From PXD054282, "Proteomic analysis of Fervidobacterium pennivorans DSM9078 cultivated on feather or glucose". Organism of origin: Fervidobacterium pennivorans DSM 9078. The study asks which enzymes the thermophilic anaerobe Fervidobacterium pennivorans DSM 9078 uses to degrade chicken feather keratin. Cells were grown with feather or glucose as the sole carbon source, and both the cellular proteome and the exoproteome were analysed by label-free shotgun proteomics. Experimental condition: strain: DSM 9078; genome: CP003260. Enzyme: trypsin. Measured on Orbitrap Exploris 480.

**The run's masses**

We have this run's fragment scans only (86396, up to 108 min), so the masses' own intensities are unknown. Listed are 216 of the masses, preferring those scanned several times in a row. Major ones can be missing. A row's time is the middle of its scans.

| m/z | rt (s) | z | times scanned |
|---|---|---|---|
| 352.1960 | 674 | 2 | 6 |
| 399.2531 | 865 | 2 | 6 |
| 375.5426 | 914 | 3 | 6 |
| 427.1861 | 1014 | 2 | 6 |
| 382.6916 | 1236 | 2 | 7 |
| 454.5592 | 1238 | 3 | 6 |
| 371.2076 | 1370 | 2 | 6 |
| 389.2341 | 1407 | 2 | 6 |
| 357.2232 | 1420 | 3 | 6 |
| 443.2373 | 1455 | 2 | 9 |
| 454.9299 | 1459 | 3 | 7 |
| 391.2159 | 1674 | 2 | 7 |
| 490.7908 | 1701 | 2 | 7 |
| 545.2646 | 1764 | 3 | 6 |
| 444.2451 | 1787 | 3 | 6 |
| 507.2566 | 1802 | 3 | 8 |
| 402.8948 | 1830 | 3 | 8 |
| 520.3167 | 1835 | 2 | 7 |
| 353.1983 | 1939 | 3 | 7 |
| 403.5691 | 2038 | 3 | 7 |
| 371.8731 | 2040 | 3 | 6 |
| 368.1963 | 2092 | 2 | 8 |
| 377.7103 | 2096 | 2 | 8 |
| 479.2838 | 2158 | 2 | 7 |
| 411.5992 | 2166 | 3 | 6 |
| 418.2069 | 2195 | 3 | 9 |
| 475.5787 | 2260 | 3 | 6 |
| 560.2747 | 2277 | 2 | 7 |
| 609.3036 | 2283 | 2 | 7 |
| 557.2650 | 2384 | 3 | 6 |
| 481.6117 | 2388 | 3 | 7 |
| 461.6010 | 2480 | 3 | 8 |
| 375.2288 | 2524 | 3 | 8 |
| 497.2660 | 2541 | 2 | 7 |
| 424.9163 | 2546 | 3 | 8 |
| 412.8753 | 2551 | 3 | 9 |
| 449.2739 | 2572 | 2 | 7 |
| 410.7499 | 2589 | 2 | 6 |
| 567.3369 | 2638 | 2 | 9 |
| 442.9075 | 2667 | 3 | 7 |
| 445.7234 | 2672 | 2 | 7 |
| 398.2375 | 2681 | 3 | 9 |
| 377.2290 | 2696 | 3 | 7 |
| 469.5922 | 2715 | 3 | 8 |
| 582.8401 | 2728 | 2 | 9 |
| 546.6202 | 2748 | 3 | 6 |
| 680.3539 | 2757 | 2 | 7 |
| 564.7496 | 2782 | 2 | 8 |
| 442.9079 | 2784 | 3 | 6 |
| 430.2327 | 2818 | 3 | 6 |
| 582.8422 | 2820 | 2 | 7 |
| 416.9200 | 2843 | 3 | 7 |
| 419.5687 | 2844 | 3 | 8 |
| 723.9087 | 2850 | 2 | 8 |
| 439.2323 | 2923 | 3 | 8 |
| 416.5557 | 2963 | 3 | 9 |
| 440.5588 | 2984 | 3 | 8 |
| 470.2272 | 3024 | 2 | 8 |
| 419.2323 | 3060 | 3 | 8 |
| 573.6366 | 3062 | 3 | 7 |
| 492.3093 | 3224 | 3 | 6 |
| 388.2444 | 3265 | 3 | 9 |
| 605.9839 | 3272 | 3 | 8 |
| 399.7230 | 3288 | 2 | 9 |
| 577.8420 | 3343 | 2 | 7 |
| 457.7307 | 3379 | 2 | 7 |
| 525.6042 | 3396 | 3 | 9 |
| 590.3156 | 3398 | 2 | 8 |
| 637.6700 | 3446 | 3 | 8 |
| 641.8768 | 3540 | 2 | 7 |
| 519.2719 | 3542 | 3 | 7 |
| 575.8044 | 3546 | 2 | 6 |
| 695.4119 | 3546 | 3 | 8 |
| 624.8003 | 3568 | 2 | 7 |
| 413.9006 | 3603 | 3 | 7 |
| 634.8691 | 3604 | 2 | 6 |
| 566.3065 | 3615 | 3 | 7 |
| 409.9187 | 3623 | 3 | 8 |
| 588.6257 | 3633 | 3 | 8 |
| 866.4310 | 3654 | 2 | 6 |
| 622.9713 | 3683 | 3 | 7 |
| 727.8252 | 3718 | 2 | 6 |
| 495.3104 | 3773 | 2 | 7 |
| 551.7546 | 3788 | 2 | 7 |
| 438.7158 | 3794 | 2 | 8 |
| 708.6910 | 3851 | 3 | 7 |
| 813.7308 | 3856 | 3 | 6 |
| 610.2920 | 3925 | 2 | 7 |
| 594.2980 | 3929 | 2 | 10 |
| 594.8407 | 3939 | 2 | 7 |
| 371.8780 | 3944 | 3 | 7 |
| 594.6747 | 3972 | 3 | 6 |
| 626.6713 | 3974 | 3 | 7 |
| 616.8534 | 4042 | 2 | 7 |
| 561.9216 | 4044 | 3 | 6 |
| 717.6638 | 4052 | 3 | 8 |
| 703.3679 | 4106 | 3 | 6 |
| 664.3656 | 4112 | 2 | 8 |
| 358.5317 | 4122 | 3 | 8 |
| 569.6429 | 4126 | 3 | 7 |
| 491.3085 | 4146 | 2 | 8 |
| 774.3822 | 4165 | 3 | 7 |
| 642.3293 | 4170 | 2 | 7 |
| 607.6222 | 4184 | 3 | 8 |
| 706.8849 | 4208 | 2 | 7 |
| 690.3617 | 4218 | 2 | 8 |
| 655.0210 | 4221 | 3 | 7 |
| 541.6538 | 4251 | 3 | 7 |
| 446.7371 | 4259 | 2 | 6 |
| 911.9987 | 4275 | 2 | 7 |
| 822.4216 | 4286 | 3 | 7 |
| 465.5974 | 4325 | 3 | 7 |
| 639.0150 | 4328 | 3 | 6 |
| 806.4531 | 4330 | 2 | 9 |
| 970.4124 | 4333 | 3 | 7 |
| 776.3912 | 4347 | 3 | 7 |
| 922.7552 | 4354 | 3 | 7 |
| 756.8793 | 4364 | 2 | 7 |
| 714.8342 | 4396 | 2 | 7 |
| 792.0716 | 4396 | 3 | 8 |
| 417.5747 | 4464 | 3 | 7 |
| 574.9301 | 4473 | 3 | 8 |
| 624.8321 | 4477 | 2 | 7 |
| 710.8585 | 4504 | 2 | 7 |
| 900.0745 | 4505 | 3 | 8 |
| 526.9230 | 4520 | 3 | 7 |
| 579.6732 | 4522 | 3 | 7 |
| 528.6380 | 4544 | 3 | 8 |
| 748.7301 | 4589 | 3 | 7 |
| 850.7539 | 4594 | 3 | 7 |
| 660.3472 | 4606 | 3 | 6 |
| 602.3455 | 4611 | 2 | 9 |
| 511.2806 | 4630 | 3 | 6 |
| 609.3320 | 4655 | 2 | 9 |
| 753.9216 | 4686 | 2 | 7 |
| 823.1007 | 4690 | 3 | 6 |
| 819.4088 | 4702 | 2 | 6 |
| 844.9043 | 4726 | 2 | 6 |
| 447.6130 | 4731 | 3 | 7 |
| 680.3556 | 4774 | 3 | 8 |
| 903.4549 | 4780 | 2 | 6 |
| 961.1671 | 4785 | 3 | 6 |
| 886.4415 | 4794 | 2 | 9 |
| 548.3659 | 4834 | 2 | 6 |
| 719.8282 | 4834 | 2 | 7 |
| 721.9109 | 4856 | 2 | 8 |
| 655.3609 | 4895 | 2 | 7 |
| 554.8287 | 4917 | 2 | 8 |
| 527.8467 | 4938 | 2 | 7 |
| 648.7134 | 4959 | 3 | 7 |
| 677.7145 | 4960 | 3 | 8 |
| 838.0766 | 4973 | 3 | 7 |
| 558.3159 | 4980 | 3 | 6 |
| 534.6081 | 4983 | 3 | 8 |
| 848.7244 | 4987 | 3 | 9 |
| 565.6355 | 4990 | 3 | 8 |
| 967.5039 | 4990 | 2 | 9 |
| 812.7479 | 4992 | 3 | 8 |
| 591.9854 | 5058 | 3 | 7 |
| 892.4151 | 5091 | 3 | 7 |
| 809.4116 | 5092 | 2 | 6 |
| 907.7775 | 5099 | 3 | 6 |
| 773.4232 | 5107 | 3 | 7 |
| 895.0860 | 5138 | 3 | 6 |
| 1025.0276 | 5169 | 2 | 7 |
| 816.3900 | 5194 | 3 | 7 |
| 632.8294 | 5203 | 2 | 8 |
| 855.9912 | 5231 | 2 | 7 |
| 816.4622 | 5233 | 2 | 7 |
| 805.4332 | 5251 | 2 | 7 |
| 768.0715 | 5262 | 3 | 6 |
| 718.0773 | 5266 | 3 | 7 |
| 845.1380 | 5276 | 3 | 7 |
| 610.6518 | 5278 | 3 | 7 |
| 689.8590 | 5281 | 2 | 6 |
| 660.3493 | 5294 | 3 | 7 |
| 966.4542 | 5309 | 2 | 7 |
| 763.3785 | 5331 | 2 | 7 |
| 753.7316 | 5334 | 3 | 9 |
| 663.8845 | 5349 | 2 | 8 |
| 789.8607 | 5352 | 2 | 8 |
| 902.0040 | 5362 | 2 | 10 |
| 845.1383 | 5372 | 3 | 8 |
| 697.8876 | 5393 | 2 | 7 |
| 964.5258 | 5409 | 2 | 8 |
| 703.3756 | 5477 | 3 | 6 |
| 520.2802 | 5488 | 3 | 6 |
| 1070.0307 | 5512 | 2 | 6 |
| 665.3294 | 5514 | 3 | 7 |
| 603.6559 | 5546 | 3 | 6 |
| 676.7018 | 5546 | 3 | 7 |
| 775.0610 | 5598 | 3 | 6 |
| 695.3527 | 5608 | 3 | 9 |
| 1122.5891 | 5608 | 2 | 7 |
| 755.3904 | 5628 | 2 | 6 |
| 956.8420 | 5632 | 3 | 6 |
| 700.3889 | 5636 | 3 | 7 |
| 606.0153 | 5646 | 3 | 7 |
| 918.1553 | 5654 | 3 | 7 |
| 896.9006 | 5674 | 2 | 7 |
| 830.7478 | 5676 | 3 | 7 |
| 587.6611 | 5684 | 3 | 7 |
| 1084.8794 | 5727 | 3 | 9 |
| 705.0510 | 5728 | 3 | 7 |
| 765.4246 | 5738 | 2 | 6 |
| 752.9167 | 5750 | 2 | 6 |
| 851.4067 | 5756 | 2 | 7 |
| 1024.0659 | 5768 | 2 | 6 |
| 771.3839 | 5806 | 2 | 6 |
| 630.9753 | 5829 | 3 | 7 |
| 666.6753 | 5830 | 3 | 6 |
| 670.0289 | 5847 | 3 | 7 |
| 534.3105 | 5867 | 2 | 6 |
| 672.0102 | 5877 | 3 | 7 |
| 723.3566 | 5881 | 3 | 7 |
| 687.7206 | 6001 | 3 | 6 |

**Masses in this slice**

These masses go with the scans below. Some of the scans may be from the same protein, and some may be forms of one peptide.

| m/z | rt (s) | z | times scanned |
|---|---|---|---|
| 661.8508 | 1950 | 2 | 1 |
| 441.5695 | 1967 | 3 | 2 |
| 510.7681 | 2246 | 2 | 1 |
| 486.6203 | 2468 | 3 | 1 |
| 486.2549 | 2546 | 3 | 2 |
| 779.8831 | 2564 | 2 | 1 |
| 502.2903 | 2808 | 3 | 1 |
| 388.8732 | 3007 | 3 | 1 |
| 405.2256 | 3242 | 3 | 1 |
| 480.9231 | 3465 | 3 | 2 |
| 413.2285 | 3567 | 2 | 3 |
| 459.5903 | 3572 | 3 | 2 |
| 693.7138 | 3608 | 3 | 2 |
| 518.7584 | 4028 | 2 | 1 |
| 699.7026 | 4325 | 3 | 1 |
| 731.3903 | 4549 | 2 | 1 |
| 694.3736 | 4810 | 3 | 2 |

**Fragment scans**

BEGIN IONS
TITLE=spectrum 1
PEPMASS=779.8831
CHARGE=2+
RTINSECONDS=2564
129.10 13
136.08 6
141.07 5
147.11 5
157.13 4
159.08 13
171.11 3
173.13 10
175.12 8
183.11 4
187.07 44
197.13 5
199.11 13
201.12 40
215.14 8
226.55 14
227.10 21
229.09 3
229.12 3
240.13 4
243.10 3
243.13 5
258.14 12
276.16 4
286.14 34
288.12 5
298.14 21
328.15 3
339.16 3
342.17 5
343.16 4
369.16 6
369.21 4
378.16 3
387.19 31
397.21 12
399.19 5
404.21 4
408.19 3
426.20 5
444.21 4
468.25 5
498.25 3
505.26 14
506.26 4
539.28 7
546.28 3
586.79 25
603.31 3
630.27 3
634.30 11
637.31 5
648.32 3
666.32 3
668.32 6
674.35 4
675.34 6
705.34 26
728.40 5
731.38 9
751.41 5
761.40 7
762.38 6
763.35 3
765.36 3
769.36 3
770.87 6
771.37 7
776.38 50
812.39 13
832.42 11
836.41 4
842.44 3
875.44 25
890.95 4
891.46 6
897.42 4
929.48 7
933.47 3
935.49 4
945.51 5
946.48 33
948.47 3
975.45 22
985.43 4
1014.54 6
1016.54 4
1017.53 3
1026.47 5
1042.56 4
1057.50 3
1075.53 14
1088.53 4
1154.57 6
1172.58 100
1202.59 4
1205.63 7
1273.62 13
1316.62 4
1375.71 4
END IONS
Assignment: GEVTPEAVAAETQEK
Confidence: almost certain
Other candidates: nothing close
Identified fragments:
129.10: y1-18
147.11: y1
159.08: a2
171.11: int(AV)
173.13: int(VT-28)
183.11: int(VT-18)
187.07: b2
199.11: int(TP)
201.12: int(VT)
227.10: int(PE)
229.12: int(EV)
258.14: a3
276.16: y2
286.14: b3
298.14: int(PEA)
328.15: int(TPE)
387.19: b4
397.21: int(PEAV)
399.19: int(TPEA)
468.25: int(PEAVA)
505.26: y4
539.28: int(PEAVAA)
586.79: y11(2+)
634.30: y5
637.31: y12(2+)
705.34: y6
770.87: precursor-18(2+)
771.37: precursor-17(2+)
776.38: y7
836.41: b9-18
875.44: y8
946.48: y9
1057.50: y10-18
1075.53: y10
1154.57: y11-18
1172.58: y11
1273.62: y12

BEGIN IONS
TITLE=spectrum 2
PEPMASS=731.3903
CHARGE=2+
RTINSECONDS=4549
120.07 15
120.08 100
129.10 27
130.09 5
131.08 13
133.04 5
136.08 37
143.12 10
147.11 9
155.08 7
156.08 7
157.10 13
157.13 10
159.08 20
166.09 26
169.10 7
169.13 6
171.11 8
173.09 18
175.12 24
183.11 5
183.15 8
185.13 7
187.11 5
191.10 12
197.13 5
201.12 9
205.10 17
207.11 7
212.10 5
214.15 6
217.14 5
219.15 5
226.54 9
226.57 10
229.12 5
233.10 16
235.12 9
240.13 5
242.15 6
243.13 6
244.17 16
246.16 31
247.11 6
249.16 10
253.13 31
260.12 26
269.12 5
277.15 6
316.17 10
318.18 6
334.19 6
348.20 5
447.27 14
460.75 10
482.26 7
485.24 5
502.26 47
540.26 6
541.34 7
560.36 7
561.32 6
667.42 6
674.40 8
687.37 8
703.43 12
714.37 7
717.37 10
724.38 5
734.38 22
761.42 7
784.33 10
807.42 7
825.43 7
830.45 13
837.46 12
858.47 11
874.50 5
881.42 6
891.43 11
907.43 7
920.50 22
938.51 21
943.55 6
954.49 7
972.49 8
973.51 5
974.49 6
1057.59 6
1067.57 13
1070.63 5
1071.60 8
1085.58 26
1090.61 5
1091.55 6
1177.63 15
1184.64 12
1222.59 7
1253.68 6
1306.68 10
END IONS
Assignment: LPVHINYTFVSAT
Confidence: almost certain
Other candidates: nothing close
Identified fragments:
120.07: y1
120.08: imm(F)
136.08: imm(Y)
173.09: y2-18
183.15: a2
191.10: y2
260.12: y3-18
334.19: int(PVH)
447.27: b4
460.75: b8-18(2+)
560.36: b5
674.40: b6
837.46: b7
920.50: b8-18
938.51: b8
1057.59: a9
1067.57: b9-18
1085.58: b9
1184.64: b10
1253.68: b11-18

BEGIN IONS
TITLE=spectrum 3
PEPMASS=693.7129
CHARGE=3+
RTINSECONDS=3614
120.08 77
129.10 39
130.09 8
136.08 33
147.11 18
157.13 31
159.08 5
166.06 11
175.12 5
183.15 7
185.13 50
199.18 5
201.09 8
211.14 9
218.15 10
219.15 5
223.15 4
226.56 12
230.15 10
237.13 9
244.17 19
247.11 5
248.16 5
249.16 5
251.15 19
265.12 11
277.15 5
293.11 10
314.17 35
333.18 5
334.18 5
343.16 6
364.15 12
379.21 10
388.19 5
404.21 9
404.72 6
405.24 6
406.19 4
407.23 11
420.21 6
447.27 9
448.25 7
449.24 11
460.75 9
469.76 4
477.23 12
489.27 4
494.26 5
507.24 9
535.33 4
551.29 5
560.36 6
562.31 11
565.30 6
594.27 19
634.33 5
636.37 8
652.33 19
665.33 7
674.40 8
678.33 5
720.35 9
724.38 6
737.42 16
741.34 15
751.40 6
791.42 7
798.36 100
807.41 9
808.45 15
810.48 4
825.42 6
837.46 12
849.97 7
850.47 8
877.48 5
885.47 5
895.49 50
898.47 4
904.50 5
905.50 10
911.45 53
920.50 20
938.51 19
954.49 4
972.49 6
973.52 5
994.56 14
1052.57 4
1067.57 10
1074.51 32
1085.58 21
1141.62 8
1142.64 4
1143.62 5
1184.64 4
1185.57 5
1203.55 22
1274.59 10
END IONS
Compared with scan 2, this peptide measures about 617.35 Da heavier. Recurring here: scan 2's b4, b5, b6, b7, b8, b9 and b10. Shifted by that mass: that scan's y1 to 737.42 (y6 here), y2 to 808.45 (y7 here).
Assignment: LPVHINYTFVSATTKYPK
Confidence: almost certain
Other candidates: nothing close
Identified fragments:
120.08: imm(F)
129.10: y1-18
130.09: y1-17
136.08: imm(Y)
147.11: y1
183.15: a2
211.14: b2
244.17: y2
334.18: int(PVH)
407.23: y3
447.27: b4
448.25: y8(2+)
460.75: b8-18(2+)
469.76: b8(2+)
489.27: y9-17(2+)
494.26: int(TTKY)
560.36: b5
562.31: y10-18(2+)
636.37: y5
674.40: b6
724.38: int(PVHINY)
737.42: y6
808.45: y7
837.46: b7
877.48: y8-18
885.47: y15(2+)
895.49: y8
920.50: b8-18
938.51: b8
994.56: y9
1067.57: b9-18
1085.58: b9
1141.62: y10
1184.64: b10
Likely interfering peptide: LAEYLGFSSSDAK (2+, m/z 694.34): b2 185.13, y2 218.15, b3 314.17, y3 333.18, y4 420.21, b4 477.23, y5 507.24, y6 594.27, y7 741.34, y8 798.36, y9 911.45, y10 1074.51, y11 1203.55, y12 1274.59

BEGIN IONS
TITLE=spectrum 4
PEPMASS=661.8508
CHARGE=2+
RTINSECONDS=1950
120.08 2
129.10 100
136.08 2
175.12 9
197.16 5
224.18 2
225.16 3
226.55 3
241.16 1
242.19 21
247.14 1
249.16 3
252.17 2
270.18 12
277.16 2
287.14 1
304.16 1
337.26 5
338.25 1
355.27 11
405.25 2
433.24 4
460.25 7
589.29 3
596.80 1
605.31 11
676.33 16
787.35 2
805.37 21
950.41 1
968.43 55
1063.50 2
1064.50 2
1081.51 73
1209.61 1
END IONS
Assignment: LKLYESEGVER
Confidence: almost certain
Other candidates: nothing close
Identified fragments:
136.08: imm(Y)
175.12: y1
224.18: b2-18
225.16: b2-17
242.19: b2
249.16: int(LY-28)
277.16: int(LY)
287.14: y2-17
304.16: y2
337.26: b3-18
355.27: b3
405.25: int(KLY)
460.25: y4
589.29: y5
596.80: y10-17(2+)
605.31: y10(2+)
676.33: y6
787.35: y7-18
805.37: y7
968.43: y8
1063.50: y9-18
1064.50: y9-18 M+1
1081.51: y9
1209.61: y10

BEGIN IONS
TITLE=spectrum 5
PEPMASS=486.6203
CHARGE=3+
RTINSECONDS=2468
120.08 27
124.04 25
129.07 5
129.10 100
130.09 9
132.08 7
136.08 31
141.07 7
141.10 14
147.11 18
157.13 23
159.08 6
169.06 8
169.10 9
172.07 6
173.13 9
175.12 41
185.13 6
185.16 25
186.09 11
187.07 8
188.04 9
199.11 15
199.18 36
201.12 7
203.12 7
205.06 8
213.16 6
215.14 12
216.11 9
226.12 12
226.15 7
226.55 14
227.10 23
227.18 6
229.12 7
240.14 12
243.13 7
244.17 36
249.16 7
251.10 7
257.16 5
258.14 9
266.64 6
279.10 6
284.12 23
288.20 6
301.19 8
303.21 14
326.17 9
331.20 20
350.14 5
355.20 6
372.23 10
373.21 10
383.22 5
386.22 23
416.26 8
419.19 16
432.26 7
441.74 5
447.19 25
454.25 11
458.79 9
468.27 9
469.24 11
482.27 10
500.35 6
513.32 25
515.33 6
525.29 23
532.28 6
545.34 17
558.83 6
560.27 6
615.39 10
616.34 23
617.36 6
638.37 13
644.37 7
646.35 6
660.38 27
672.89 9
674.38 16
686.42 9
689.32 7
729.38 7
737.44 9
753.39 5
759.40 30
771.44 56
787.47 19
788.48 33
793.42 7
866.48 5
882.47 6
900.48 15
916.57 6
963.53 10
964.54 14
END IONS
Assignment: LIDAEKKFPQLR
Confidence: almost certain
Other candidates: nothing close
Identified fragments:
120.08: imm(F)
175.12: y1
199.18: a2
227.18: b2
257.16: y4(2+)
288.20: y2
416.26: y3
458.79: y7(2+)
513.32: y4
558.83: y9(2+)
616.34: y10(2+)
660.38: y5
672.89: y11(2+)
788.48: y6
916.57: y7
Likely interfering peptide: GQTADVLLR (2+, m/z 486.78): b2 186.09, y4 500.35, y5 615.39, y6 686.42, y7 787.47

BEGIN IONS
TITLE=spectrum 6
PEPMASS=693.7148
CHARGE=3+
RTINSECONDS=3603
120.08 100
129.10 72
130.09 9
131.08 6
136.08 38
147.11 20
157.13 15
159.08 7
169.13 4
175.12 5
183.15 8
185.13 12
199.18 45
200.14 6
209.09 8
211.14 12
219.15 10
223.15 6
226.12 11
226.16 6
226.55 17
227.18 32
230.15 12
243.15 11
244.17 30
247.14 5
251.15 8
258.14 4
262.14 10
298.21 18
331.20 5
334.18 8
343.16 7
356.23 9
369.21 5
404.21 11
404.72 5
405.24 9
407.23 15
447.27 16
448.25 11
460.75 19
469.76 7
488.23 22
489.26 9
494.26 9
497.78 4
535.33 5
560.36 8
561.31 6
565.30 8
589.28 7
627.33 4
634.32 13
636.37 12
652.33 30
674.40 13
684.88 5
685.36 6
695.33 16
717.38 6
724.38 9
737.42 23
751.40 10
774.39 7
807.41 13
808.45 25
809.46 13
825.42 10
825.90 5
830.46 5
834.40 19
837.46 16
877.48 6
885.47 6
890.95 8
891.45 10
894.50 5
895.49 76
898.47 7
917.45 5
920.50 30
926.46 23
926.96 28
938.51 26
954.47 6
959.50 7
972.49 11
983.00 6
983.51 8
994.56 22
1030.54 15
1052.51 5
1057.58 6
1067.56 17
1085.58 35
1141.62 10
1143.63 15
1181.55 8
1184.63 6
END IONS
Same precursor as scan 3 and at about the same time. Recurring here: scan 3's y5, y6, y7, y8, y8(2+), y9, y10 and y15(2+).
Assignment: LPVHINYTFVSATTKYPK
Confidence: almost certain
Other candidates: nothing close
Identified fragments:
120.08: imm(F)
129.10: y1-18
130.09: y1-17
131.08: int(SA-28)
136.08: imm(Y)
147.11: y1
159.08: int(SA)
183.15: a2
211.14: b2
219.15: int(FV-28)
223.15: int(HI-28)
226.16: y2-18
230.15: int(TK)
244.17: y2
247.14: int(FV)
251.15: int(HI)
258.14: int(VSA)
331.20: int(TTK)
334.18: int(PVH)
369.21: y6(2+)
407.23: y3
447.27: b4
448.25: y8(2+)
460.75: b8-18(2+)
469.76: b8(2+)
489.26: y9-17(2+)
494.26: int(TTKY)
497.78: y9(2+)
535.33: y4
560.36: b5
561.31: int(PVHIN)
627.33: b11-18(2+)
636.37: y5
674.40: b6
724.38: int(PVHINY)
737.42: y6
751.40: y13-18(2+)
808.45: y7
809.46: a7
837.46: b7
877.48: y8-18
885.47: y15(2+)
895.49: y8
920.50: b8-18
938.51: b8
983.51: y17(2+)
994.56: y9
1057.58: a9
1067.56: b9-18
1085.58: b9
1141.62: y10

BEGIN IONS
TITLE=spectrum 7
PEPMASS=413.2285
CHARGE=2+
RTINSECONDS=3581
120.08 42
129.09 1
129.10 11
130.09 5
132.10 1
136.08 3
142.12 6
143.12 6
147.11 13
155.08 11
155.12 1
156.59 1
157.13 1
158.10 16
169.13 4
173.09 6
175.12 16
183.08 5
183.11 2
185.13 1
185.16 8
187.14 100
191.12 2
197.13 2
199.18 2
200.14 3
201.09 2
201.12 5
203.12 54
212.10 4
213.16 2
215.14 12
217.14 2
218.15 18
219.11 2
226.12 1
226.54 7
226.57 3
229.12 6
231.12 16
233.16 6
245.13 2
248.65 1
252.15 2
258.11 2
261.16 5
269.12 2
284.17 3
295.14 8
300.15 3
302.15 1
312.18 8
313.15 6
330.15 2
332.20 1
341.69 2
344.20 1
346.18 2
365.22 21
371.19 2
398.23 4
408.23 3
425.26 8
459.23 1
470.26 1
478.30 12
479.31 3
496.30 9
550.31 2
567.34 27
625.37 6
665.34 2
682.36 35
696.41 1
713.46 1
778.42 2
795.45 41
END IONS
Assignment: EAFLFAK
Confidence: almost certain
Other candidates: nothing close
Identified fragments:
120.08: imm(F)
129.10: y1-18
130.09: y1-17
147.11: y1
173.09: a2
183.08: b2-18
200.14: y2-18
201.09: b2
201.12: y2-17
218.15: y2
330.15: b3-18
332.20: int(AFL)
365.22: y3
408.23: int(FLF)
478.30: y4
625.37: y5
696.41: y6
Likely interfering peptide: TIMVLDAAIHR (3+, m/z 413.90): y1 175.12, b2 215.14, y2 312.18, b3 346.18, y3 425.26, y4 496.30, y5 567.34, y6 682.36, y7 795.45

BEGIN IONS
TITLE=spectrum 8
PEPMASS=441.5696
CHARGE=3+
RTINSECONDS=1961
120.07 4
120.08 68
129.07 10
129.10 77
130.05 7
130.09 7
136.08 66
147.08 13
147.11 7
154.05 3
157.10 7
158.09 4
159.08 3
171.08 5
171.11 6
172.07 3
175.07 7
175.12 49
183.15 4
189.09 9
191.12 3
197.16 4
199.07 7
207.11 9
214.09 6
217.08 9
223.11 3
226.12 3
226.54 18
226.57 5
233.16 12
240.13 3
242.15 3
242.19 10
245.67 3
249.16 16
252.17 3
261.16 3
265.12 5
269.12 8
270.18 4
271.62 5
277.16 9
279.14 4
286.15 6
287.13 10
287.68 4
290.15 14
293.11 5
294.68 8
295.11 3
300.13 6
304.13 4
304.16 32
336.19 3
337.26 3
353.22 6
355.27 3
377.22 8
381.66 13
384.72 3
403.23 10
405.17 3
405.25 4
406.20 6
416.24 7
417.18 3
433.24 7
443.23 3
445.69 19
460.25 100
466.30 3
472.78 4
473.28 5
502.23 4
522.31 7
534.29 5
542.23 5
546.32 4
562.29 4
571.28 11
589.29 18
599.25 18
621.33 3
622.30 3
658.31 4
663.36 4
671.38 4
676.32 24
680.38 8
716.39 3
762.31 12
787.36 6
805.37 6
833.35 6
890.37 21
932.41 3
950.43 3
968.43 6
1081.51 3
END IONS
Same neutral mass as scan 4, at another charge and at about the same time. Shared peaks include that scan's y1, y2, y4, y5, y6, y7, y8 and y9.
Assignment: LKLYESEGVER
Confidence: almost certain
Other candidates: nothing close
Identified fragments:
136.08: imm(Y)
158.09: y1-17
175.12: y1
242.19: b2
286.15: y2-18
287.13: y2-17
304.16: y2
337.26: b3-18
355.27: b3
403.23: y3
405.25: int(KLY)
406.20: int(LYE)
443.23: y4-17
460.25: y4
534.29: int(KLYE)
571.28: y5-18
589.29: y5
658.31: y6-18
676.32: y6
716.39: b6-18
787.36: y7-18
805.37: y7
950.43: y8-18
968.43: y8
1081.51: y9

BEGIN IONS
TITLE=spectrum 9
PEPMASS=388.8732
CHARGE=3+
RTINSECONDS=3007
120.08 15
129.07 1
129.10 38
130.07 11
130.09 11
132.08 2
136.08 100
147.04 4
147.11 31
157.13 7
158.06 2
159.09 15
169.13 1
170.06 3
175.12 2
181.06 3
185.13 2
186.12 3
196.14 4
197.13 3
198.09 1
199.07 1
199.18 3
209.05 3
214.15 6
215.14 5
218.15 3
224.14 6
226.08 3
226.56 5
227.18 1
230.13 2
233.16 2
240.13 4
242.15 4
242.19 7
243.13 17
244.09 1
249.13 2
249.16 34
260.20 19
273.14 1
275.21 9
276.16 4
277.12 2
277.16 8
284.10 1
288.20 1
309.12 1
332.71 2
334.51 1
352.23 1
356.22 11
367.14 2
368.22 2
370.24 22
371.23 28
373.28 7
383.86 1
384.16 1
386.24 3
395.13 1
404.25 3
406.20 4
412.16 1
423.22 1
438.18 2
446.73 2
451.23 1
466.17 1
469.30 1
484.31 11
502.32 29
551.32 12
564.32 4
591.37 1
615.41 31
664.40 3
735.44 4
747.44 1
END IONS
Assignment: ENWAIFEKK
Confidence: almost certain
Other candidates: nothing close
Identified fragments:
120.08: imm(F)
129.10: y1-18
130.09: y1-17
147.11: y1
159.09: imm(W)
226.08: b2-18
244.09: b2
275.21: y2
276.16: y4(2+)
332.71: y5(2+)
368.22: y6(2+)
386.24: y3-18
404.25: y3
412.16: b3-18
551.32: y4
664.40: y5
735.44: y6

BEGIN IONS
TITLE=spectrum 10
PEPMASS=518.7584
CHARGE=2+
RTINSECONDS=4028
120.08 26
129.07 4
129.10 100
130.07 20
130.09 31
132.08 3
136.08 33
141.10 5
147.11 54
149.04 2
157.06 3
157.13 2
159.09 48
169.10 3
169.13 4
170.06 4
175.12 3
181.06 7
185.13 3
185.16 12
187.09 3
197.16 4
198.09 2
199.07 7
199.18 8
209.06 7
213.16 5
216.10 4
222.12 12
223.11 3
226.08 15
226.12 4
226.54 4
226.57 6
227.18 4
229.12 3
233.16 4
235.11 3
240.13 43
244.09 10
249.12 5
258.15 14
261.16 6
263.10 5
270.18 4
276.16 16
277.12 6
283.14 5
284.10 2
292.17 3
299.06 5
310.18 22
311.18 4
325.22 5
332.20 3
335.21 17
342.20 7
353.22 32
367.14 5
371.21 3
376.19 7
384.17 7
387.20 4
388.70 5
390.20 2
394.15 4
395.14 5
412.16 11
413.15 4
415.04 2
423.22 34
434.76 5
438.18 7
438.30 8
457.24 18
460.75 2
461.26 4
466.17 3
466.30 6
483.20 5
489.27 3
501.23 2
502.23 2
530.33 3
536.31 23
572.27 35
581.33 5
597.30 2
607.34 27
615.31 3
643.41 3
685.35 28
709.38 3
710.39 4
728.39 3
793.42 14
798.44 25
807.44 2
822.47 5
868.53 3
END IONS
Against scan 9, the neutral mass is about 128.10 Da lighter. Recurring here: that scan's b2 and y1. Shifted by that mass: that scan's y3 to 276.16 (y2 here), y4 to 423.22 (y3 here), y5 to 536.31 (y4 here), y6 to 607.34 (y5 here).
Assignment: ENWAIFEK
Confidence: almost certain
Other candidates: nothing close
Identified fragments:
120.08: imm(F)
129.10: y1-18
130.09: y1-17
147.11: y1
159.09: imm(W)
216.10: a2
226.08: b2-18
244.09: b2
276.16: y2
332.20: int(AIF)
371.21: int(WAI)
388.70: y6-17(2+)
390.20: int(IFE)
412.16: b3-18
423.22: y3
483.20: b4-18
536.31: y4
607.34: y5
793.42: y6

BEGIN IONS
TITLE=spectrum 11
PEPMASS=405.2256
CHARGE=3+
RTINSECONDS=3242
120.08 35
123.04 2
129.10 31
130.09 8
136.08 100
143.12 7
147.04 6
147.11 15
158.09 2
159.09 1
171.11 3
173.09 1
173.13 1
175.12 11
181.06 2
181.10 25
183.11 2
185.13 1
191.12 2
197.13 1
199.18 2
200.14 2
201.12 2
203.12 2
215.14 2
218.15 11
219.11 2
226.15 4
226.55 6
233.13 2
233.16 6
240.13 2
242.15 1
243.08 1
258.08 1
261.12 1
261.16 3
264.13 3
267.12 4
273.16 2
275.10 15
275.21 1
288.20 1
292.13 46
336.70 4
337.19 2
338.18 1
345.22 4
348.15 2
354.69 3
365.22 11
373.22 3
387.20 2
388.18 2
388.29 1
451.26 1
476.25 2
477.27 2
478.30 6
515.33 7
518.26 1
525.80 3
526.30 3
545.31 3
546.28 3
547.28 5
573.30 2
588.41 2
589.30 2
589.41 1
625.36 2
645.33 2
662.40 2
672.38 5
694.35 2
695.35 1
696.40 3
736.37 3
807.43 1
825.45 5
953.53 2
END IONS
Relative to scan 7, this peptide measures about 388.21 Da heavier. Shared peaks include that scan's y1, y2, y3, y4, y5 and y6. Shifted by that mass: that scan's b2 to 589.30 (b5 here).
Assignment: YPKEAFLFAK
Confidence: almost certain
Other candidates: nothing close
Identified fragments:
120.08: imm(F)
129.10: y1-18
130.09: y1-17
136.08: imm(Y)
147.11: y1
183.11: y3(2+)
191.12: int(AF-28)
200.14: y2-18
201.12: y2-17
218.15: y2
219.11: int(AF)
226.15: int(PK)
233.13: a2
233.16: int(FL-28)
261.12: b2
261.16: int(FL)
348.15: int(EAF)
365.22: y3
477.27: y8(2+)
478.30: y4
518.26: b4
525.80: y9(2+)
526.30: y9(2+) M+1
589.30: b5
625.36: y5
696.40: y6
736.37: b6
807.43: y7-18
825.45: y7
953.53: y8

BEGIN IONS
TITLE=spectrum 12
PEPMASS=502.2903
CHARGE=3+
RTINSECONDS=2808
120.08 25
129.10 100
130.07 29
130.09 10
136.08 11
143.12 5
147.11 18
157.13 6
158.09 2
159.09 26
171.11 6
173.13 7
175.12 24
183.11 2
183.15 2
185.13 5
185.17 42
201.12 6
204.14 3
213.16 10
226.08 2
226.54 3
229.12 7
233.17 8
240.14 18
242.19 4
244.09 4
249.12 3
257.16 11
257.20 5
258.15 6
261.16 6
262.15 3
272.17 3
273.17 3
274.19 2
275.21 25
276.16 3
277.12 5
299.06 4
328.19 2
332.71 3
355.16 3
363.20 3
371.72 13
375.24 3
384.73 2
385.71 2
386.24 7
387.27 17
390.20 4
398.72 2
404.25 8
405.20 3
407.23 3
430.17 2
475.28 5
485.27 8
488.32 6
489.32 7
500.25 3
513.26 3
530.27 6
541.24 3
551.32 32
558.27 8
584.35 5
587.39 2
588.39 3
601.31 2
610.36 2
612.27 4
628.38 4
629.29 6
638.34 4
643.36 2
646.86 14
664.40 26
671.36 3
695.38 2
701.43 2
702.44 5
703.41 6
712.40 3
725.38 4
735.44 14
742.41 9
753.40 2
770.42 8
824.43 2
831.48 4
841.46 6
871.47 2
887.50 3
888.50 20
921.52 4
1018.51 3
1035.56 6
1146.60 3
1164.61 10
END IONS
Relative to scan 9, the neutral mass is about 340.25 Da heavier. Recurring here: that scan's y1, y2, y3, y4, y4(2+), y5, y5(2+) and y6.
Assignment: VIKENWAIFEKK
Confidence: almost certain
Other candidates: nothing close
Identified fragments:
120.08: imm(F)
129.10: y1-18
130.09: y1-17
147.11: y1
159.09: imm(W)
185.17: a2
213.16: b2
257.20: y2-18
275.21: y2
276.16: y4(2+)
332.71: y5(2+)
385.71: b6(2+)
386.24: y3-18
390.20: int(IFE)
404.25: y3
430.17: int(ENW)
485.27: int(IKEN)
551.32: y4
558.27: int(KENW)
638.34: y10-17(2+)
646.86: y10(2+)
664.40: y5
735.44: y6
753.40: b6-17
770.42: b6
824.43: b7-17
841.46: b7
921.52: y7
1035.56: y8
1146.60: y9-18
1164.61: y9
Likely interfering peptide: IGENVLISR (2+, m/z 500.79): b2 171.11, y1 175.12, y2 262.15, y3 375.24, y4 488.32, y5 587.39, y6 701.43, y8 887.50

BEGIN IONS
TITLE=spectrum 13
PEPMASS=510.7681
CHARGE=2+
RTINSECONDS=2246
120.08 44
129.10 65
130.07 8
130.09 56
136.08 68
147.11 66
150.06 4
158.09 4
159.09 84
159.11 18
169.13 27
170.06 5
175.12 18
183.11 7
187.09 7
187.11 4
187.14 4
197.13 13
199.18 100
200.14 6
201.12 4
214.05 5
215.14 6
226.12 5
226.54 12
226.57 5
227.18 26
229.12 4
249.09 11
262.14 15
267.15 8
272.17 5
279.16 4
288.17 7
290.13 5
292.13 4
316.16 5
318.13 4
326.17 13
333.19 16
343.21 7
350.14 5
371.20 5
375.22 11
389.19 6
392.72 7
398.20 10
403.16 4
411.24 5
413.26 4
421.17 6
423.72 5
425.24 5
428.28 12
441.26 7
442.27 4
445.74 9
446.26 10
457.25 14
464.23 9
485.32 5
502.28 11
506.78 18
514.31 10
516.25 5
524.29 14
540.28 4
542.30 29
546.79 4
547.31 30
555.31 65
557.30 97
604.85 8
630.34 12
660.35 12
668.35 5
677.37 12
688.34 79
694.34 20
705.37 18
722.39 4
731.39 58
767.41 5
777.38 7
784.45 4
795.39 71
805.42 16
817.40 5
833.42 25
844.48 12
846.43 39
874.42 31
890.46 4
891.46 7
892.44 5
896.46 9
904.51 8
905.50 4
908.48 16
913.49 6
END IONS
Assignment: SVRVDMWK
Confidence: almost certain
Other candidates: nothing close
Identified fragments:
129.10: y1-18
130.09: y1-17
147.11: y1
159.09: imm(W)
159.11: a2
187.11: b2
279.16: b5(2+)
290.13: y4(2+)
316.16: y2-17
333.19: y2
343.21: b3
371.20: int(RVD)
464.23: y3
540.28: b5-17
557.30: b5
660.35: a6
688.34: b6
817.40: y6-17
846.43: a7
874.42: b7
Likely interfering peptide: LLTM[+15.9949]TALDK (2+, m/z 511.28): b2 227.18, y2 262.14, y3 375.22, y4 446.26, y5 547.31, y6 694.34, y7 795.39, y8 908.48

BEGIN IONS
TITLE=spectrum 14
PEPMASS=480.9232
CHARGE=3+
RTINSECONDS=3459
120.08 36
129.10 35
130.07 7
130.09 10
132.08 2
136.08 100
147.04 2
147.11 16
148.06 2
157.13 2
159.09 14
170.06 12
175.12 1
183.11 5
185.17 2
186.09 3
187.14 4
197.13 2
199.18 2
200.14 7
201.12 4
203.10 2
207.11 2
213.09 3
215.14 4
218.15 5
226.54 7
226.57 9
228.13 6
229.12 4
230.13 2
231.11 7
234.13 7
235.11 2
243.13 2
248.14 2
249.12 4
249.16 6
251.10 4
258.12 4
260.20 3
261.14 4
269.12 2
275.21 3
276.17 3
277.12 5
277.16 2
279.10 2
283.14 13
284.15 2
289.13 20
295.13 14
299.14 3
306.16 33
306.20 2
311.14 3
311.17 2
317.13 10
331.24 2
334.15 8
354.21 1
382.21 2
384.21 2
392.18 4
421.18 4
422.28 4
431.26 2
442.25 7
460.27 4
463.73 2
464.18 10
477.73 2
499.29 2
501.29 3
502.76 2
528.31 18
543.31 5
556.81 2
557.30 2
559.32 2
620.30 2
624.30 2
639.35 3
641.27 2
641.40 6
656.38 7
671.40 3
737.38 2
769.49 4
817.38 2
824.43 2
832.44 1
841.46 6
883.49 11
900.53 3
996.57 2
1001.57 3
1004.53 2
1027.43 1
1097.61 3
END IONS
Assignment: YFETMKIPNGIK
Confidence: almost certain
Other candidates: nothing close
Identified fragments:
120.08: imm(F)
129.10: y1-18
130.09: y1-17
136.08: imm(Y)
147.11: y1
260.20: y2
269.12: int(PNG)
283.14: a2
311.14: b2
431.26: y4
442.25: y8-17(2+)
501.29: y9(2+)
528.31: y5
556.81: y10-18(2+)
557.30: y10-17(2+)
639.35: y11(2+)
641.40: y6
769.49: y7
900.53: y8
1001.57: y9
Likely interfering peptide: INLTLPDKPGELK (3+, m/z 479.95): b2 228.13, y5 543.31, y6 671.40, y8 883.49, y9 996.57, y10 1097.61

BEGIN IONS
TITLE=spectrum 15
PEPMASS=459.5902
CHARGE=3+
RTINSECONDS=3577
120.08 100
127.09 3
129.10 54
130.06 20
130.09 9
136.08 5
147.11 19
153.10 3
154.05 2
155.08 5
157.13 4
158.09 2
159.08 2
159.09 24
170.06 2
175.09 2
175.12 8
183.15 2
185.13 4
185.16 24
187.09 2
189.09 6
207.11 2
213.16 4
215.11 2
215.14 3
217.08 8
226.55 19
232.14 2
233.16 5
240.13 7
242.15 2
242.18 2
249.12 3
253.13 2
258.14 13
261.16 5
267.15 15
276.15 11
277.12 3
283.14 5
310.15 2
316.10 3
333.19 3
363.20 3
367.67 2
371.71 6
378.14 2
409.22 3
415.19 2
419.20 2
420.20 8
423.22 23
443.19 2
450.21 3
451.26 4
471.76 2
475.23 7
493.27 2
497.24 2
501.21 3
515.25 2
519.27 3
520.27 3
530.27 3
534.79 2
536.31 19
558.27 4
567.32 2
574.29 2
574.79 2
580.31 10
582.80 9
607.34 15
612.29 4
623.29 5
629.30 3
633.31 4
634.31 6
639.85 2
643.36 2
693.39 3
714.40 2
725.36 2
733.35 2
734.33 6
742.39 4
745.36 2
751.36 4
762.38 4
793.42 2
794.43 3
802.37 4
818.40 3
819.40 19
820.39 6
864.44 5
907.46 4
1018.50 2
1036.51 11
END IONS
Relative to scan 12, this peptide measures about 128.10 Da lighter. Recurring here: scan 12's b2 and y1. Shifted by that mass: scan 12's y3 to 276.15 (y2 here), y4 to 423.22 (y3 here), y5 to 536.31 (y4 here), y6 to 607.34 (y5 here), y7 to 793.42 (y6 here).
Assignment: VIKENWAIFEK
Confidence: almost certain
Other candidates: nothing close
Identified fragments:
120.08: imm(F)
129.10: y1-18
130.09: y1-17
147.11: y1
157.13: int(AI-28)
159.09: imm(W)
185.13: int(AI)
185.16: a2
213.16: b2
233.16: int(IF-28)
242.18: int(IK)
249.12: int(FE-28)
258.14: y2-18
261.16: int(IF)
276.15: y2
277.12: int(FE)
423.22: y3
501.21: int(ENWA)
536.31: y4
558.27: int(KENW)
567.32: b5-17
574.29: y9-17(2+)
574.79: y9-17(2+) M+1
582.80: y9(2+)
607.34: y5
793.42: y6
907.46: y7
1018.50: y8-18
1036.51: y8

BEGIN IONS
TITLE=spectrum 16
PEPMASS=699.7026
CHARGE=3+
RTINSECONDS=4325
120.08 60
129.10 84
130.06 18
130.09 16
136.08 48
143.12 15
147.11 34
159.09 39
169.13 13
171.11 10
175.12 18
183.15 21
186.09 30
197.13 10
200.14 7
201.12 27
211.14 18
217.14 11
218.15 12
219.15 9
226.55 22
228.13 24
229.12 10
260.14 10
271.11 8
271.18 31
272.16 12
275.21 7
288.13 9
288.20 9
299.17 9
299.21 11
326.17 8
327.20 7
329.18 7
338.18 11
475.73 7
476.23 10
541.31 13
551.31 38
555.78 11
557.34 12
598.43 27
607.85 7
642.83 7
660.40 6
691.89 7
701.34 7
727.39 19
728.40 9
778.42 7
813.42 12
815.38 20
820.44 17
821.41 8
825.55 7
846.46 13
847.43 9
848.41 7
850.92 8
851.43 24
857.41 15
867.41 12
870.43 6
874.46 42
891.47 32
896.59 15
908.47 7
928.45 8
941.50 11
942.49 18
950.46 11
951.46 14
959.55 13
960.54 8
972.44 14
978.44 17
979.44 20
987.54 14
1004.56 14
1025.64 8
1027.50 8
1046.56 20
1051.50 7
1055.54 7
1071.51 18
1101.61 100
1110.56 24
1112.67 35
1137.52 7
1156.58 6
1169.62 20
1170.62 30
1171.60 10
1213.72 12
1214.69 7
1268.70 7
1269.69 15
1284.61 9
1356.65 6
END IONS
Assignment: GRLVDWFIPATM[+15.9949]HPDVVK
Confidence: highly likely
Other candidates: nothing close
Identified fragments:
120.08: imm(F)
129.10: y1-18
130.09: y1-17
147.11: y1
159.09: imm(W)
541.31: b5
555.78: y10(2+)
727.39: b6
846.46: a7
874.46: b7
959.55: a8
987.54: b8
1046.56: y10-64
1110.56: y10

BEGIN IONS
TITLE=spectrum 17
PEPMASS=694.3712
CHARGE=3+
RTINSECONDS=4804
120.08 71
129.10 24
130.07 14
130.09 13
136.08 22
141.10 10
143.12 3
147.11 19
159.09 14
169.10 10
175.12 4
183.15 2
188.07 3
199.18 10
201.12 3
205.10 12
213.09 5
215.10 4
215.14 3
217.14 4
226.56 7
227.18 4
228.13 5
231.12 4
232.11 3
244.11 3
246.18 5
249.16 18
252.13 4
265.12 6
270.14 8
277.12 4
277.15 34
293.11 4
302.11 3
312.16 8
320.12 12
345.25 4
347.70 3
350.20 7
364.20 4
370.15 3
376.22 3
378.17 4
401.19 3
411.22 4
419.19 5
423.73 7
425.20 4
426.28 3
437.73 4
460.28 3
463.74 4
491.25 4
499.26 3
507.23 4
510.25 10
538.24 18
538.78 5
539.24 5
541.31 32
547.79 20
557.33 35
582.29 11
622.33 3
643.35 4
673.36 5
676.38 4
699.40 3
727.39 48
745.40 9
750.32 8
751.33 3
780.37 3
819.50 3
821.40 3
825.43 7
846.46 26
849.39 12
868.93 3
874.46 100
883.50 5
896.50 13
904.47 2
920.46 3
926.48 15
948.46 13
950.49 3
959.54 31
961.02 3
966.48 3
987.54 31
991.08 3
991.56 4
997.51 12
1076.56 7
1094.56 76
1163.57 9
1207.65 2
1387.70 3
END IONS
Against scan 16, the neutral mass is about 15.99 Da lighter. Recurring here: that scan's b5, b6, b7, b8 and y1. Shifted by that mass, divided by the ion's charge: scan 16's y10 to 1094.56, y10(2+) to 547.79.
Assignment: GRLVDWFIPATMHPDVVK
Confidence: almost certain
Other candidates: nothing close
Identified fragments:
120.08: imm(F)
129.10: y1-18
130.09: y1-17
141.10: int(PA-28)
147.11: y1
159.09: imm(W)
169.10: int(PA)
213.09: int(PD)
215.10: int(VD)
246.18: y2
252.13: int(PAT-18)
270.14: int(PAT)
302.11: int(DW)
312.16: int(PDV)
345.25: y3
347.70: y6(2+)
364.20: b6(2+)
370.15: int(TMH)
401.19: int(PATM)
411.22: int(PDVV)
426.28: b4
437.73: b7(2+)
460.28: y4
463.74: y8(2+)
499.26: y9(2+)
538.24: int(PATMH)
538.78: y10-18(2+)
541.31: b5
547.79: y10(2+)
557.33: y5
676.38: y6-18
699.40: a6
727.39: b6
825.43: y7
846.46: a7
868.93: b15(2+)
874.46: b7
926.48: y8
959.54: a8
987.54: b8
997.51: y9
1076.56: y10-18
1094.56: y10
1207.65: y11
1387.70: b12

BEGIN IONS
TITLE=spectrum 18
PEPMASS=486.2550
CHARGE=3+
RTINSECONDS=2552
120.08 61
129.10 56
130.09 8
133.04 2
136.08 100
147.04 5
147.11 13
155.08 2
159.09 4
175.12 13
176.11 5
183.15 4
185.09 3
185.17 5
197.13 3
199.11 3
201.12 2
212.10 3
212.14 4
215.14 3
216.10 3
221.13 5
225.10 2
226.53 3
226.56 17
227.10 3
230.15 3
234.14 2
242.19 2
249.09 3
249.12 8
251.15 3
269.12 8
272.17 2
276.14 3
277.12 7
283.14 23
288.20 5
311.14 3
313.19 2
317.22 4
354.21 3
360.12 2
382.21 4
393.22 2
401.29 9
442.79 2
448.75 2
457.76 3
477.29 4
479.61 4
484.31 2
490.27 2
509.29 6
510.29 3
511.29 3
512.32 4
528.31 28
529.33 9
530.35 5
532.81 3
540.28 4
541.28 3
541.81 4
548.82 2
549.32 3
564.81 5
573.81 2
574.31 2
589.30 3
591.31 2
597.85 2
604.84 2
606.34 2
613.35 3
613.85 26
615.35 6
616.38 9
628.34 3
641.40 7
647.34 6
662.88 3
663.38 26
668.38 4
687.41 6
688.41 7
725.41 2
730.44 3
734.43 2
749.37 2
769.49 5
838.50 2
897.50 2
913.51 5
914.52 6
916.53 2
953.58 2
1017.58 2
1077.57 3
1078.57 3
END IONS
Against scan 14, this peptide measures about 16.00 Da heavier. Recurring here: scan 14's b2, y1, y5, y6 and y7. Shifted by that mass, divided by the ion's charge: that scan's y8 to 916.53, y9 to 1017.58, y9(2+) to 509.29, y11(2+) to 647.34.
Assignment: YFETM[+15.9949]KIPNGIK
Confidence: almost certain
Other candidates: nothing close
Identified fragments:
120.08: imm(F)
129.10: y1-18
130.09: y1-17
136.08: imm(Y)
147.11: y1
212.10: int(PN)
242.19: y2-18
249.09: int(TM[+15.9949])
269.12: int(PNG)
276.14: int(M[+15.9949]K)
277.12: int(FE)
283.14: a2
311.14: b2
317.22: y3
382.21: int(IPNG)
477.29: y9-64(2+)
509.29: y9(2+)
511.29: y5-17
528.31: y5
541.81: y10-64(2+)
564.81: y10-18(2+)
573.81: y10(2+)
615.35: y11-64(2+)
641.40: y6
647.34: y11(2+)
769.49: y7
916.53: y8
953.58: y9-64
1017.58: y9
Likely interfering peptide: FTKYPEASQIIR (3+, m/z 484.93): y1 175.12, b2 249.12, y2 288.20, y3 401.29, b4 540.28, y5 616.38, y6 687.41, y8 913.51

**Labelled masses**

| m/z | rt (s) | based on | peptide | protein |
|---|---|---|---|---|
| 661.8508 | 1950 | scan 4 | LKLYESEGVER | ABC-type sugar transport system, periplasmic component (H9UAP5) |
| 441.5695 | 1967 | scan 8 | LKLYESEGVER | ABC-type sugar transport system, periplasmic component (H9UAP5) |
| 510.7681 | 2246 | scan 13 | SVRVDMWK | ABC-type sugar transport system, periplasmic component (H9UAP5) |
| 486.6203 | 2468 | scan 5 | LIDAEKKFPQLR | ABC-type sugar transport system, periplasmic component (H9UAP5) |
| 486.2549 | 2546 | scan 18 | YFETM[+15.9949]KIPNGIK | ABC-type sugar transport system, periplasmic component (H9UAP5) |
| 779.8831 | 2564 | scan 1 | GEVTPEAVAAETQEK | ABC-type sugar transport system, periplasmic component (H9UAP5) |
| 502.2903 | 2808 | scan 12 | VIKENWAIFEKK | ABC-type sugar transport system, periplasmic component (H9UAP5) |
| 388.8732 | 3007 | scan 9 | ENWAIFEKK | ABC-type sugar transport system, periplasmic component (H9UAP5) |
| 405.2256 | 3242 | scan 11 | YPKEAFLFAK | ABC-type sugar transport system, periplasmic component (H9UAP5) |
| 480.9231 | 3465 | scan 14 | YFETMKIPNGIK | ABC-type sugar transport system, periplasmic component (H9UAP5) |
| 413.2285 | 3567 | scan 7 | EAFLFAK | ABC-type sugar transport system, periplasmic component (H9UAP5) |
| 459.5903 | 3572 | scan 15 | VIKENWAIFEK | ABC-type sugar transport system, periplasmic component (H9UAP5) |
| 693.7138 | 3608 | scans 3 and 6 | LPVHINYTFVSATTKYPK | ABC-type sugar transport system, periplasmic component (H9UAP5) |
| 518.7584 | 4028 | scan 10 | ENWAIFEK | ABC-type sugar transport system, periplasmic component (H9UAP5) |
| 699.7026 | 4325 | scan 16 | GRLVDWFIPATM[+15.9949]HPDVVK | ABC-type sugar transport system, periplasmic component (H9UAP5) |
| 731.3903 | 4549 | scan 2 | LPVHINYTFVSAT | ABC-type sugar transport system, periplasmic component (H9UAP5) |
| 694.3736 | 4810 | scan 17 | GRLVDWFIPATMHPDVVK | ABC-type sugar transport system, periplasmic component (H9UAP5) |

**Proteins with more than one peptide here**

- Scans 1, 2, 3, 4, 5, 6, 7, 8, 9, 10, 11, 12, 13, 14, 15, 16, 17 and 18: 14 peptides of ABC-type sugar transport system, periplasmic component (Ferpe_0448, H9UAP5). These scans cover residues 299-323, 336-376, 385-392, 415-429 and 433-456 of its 462 residues.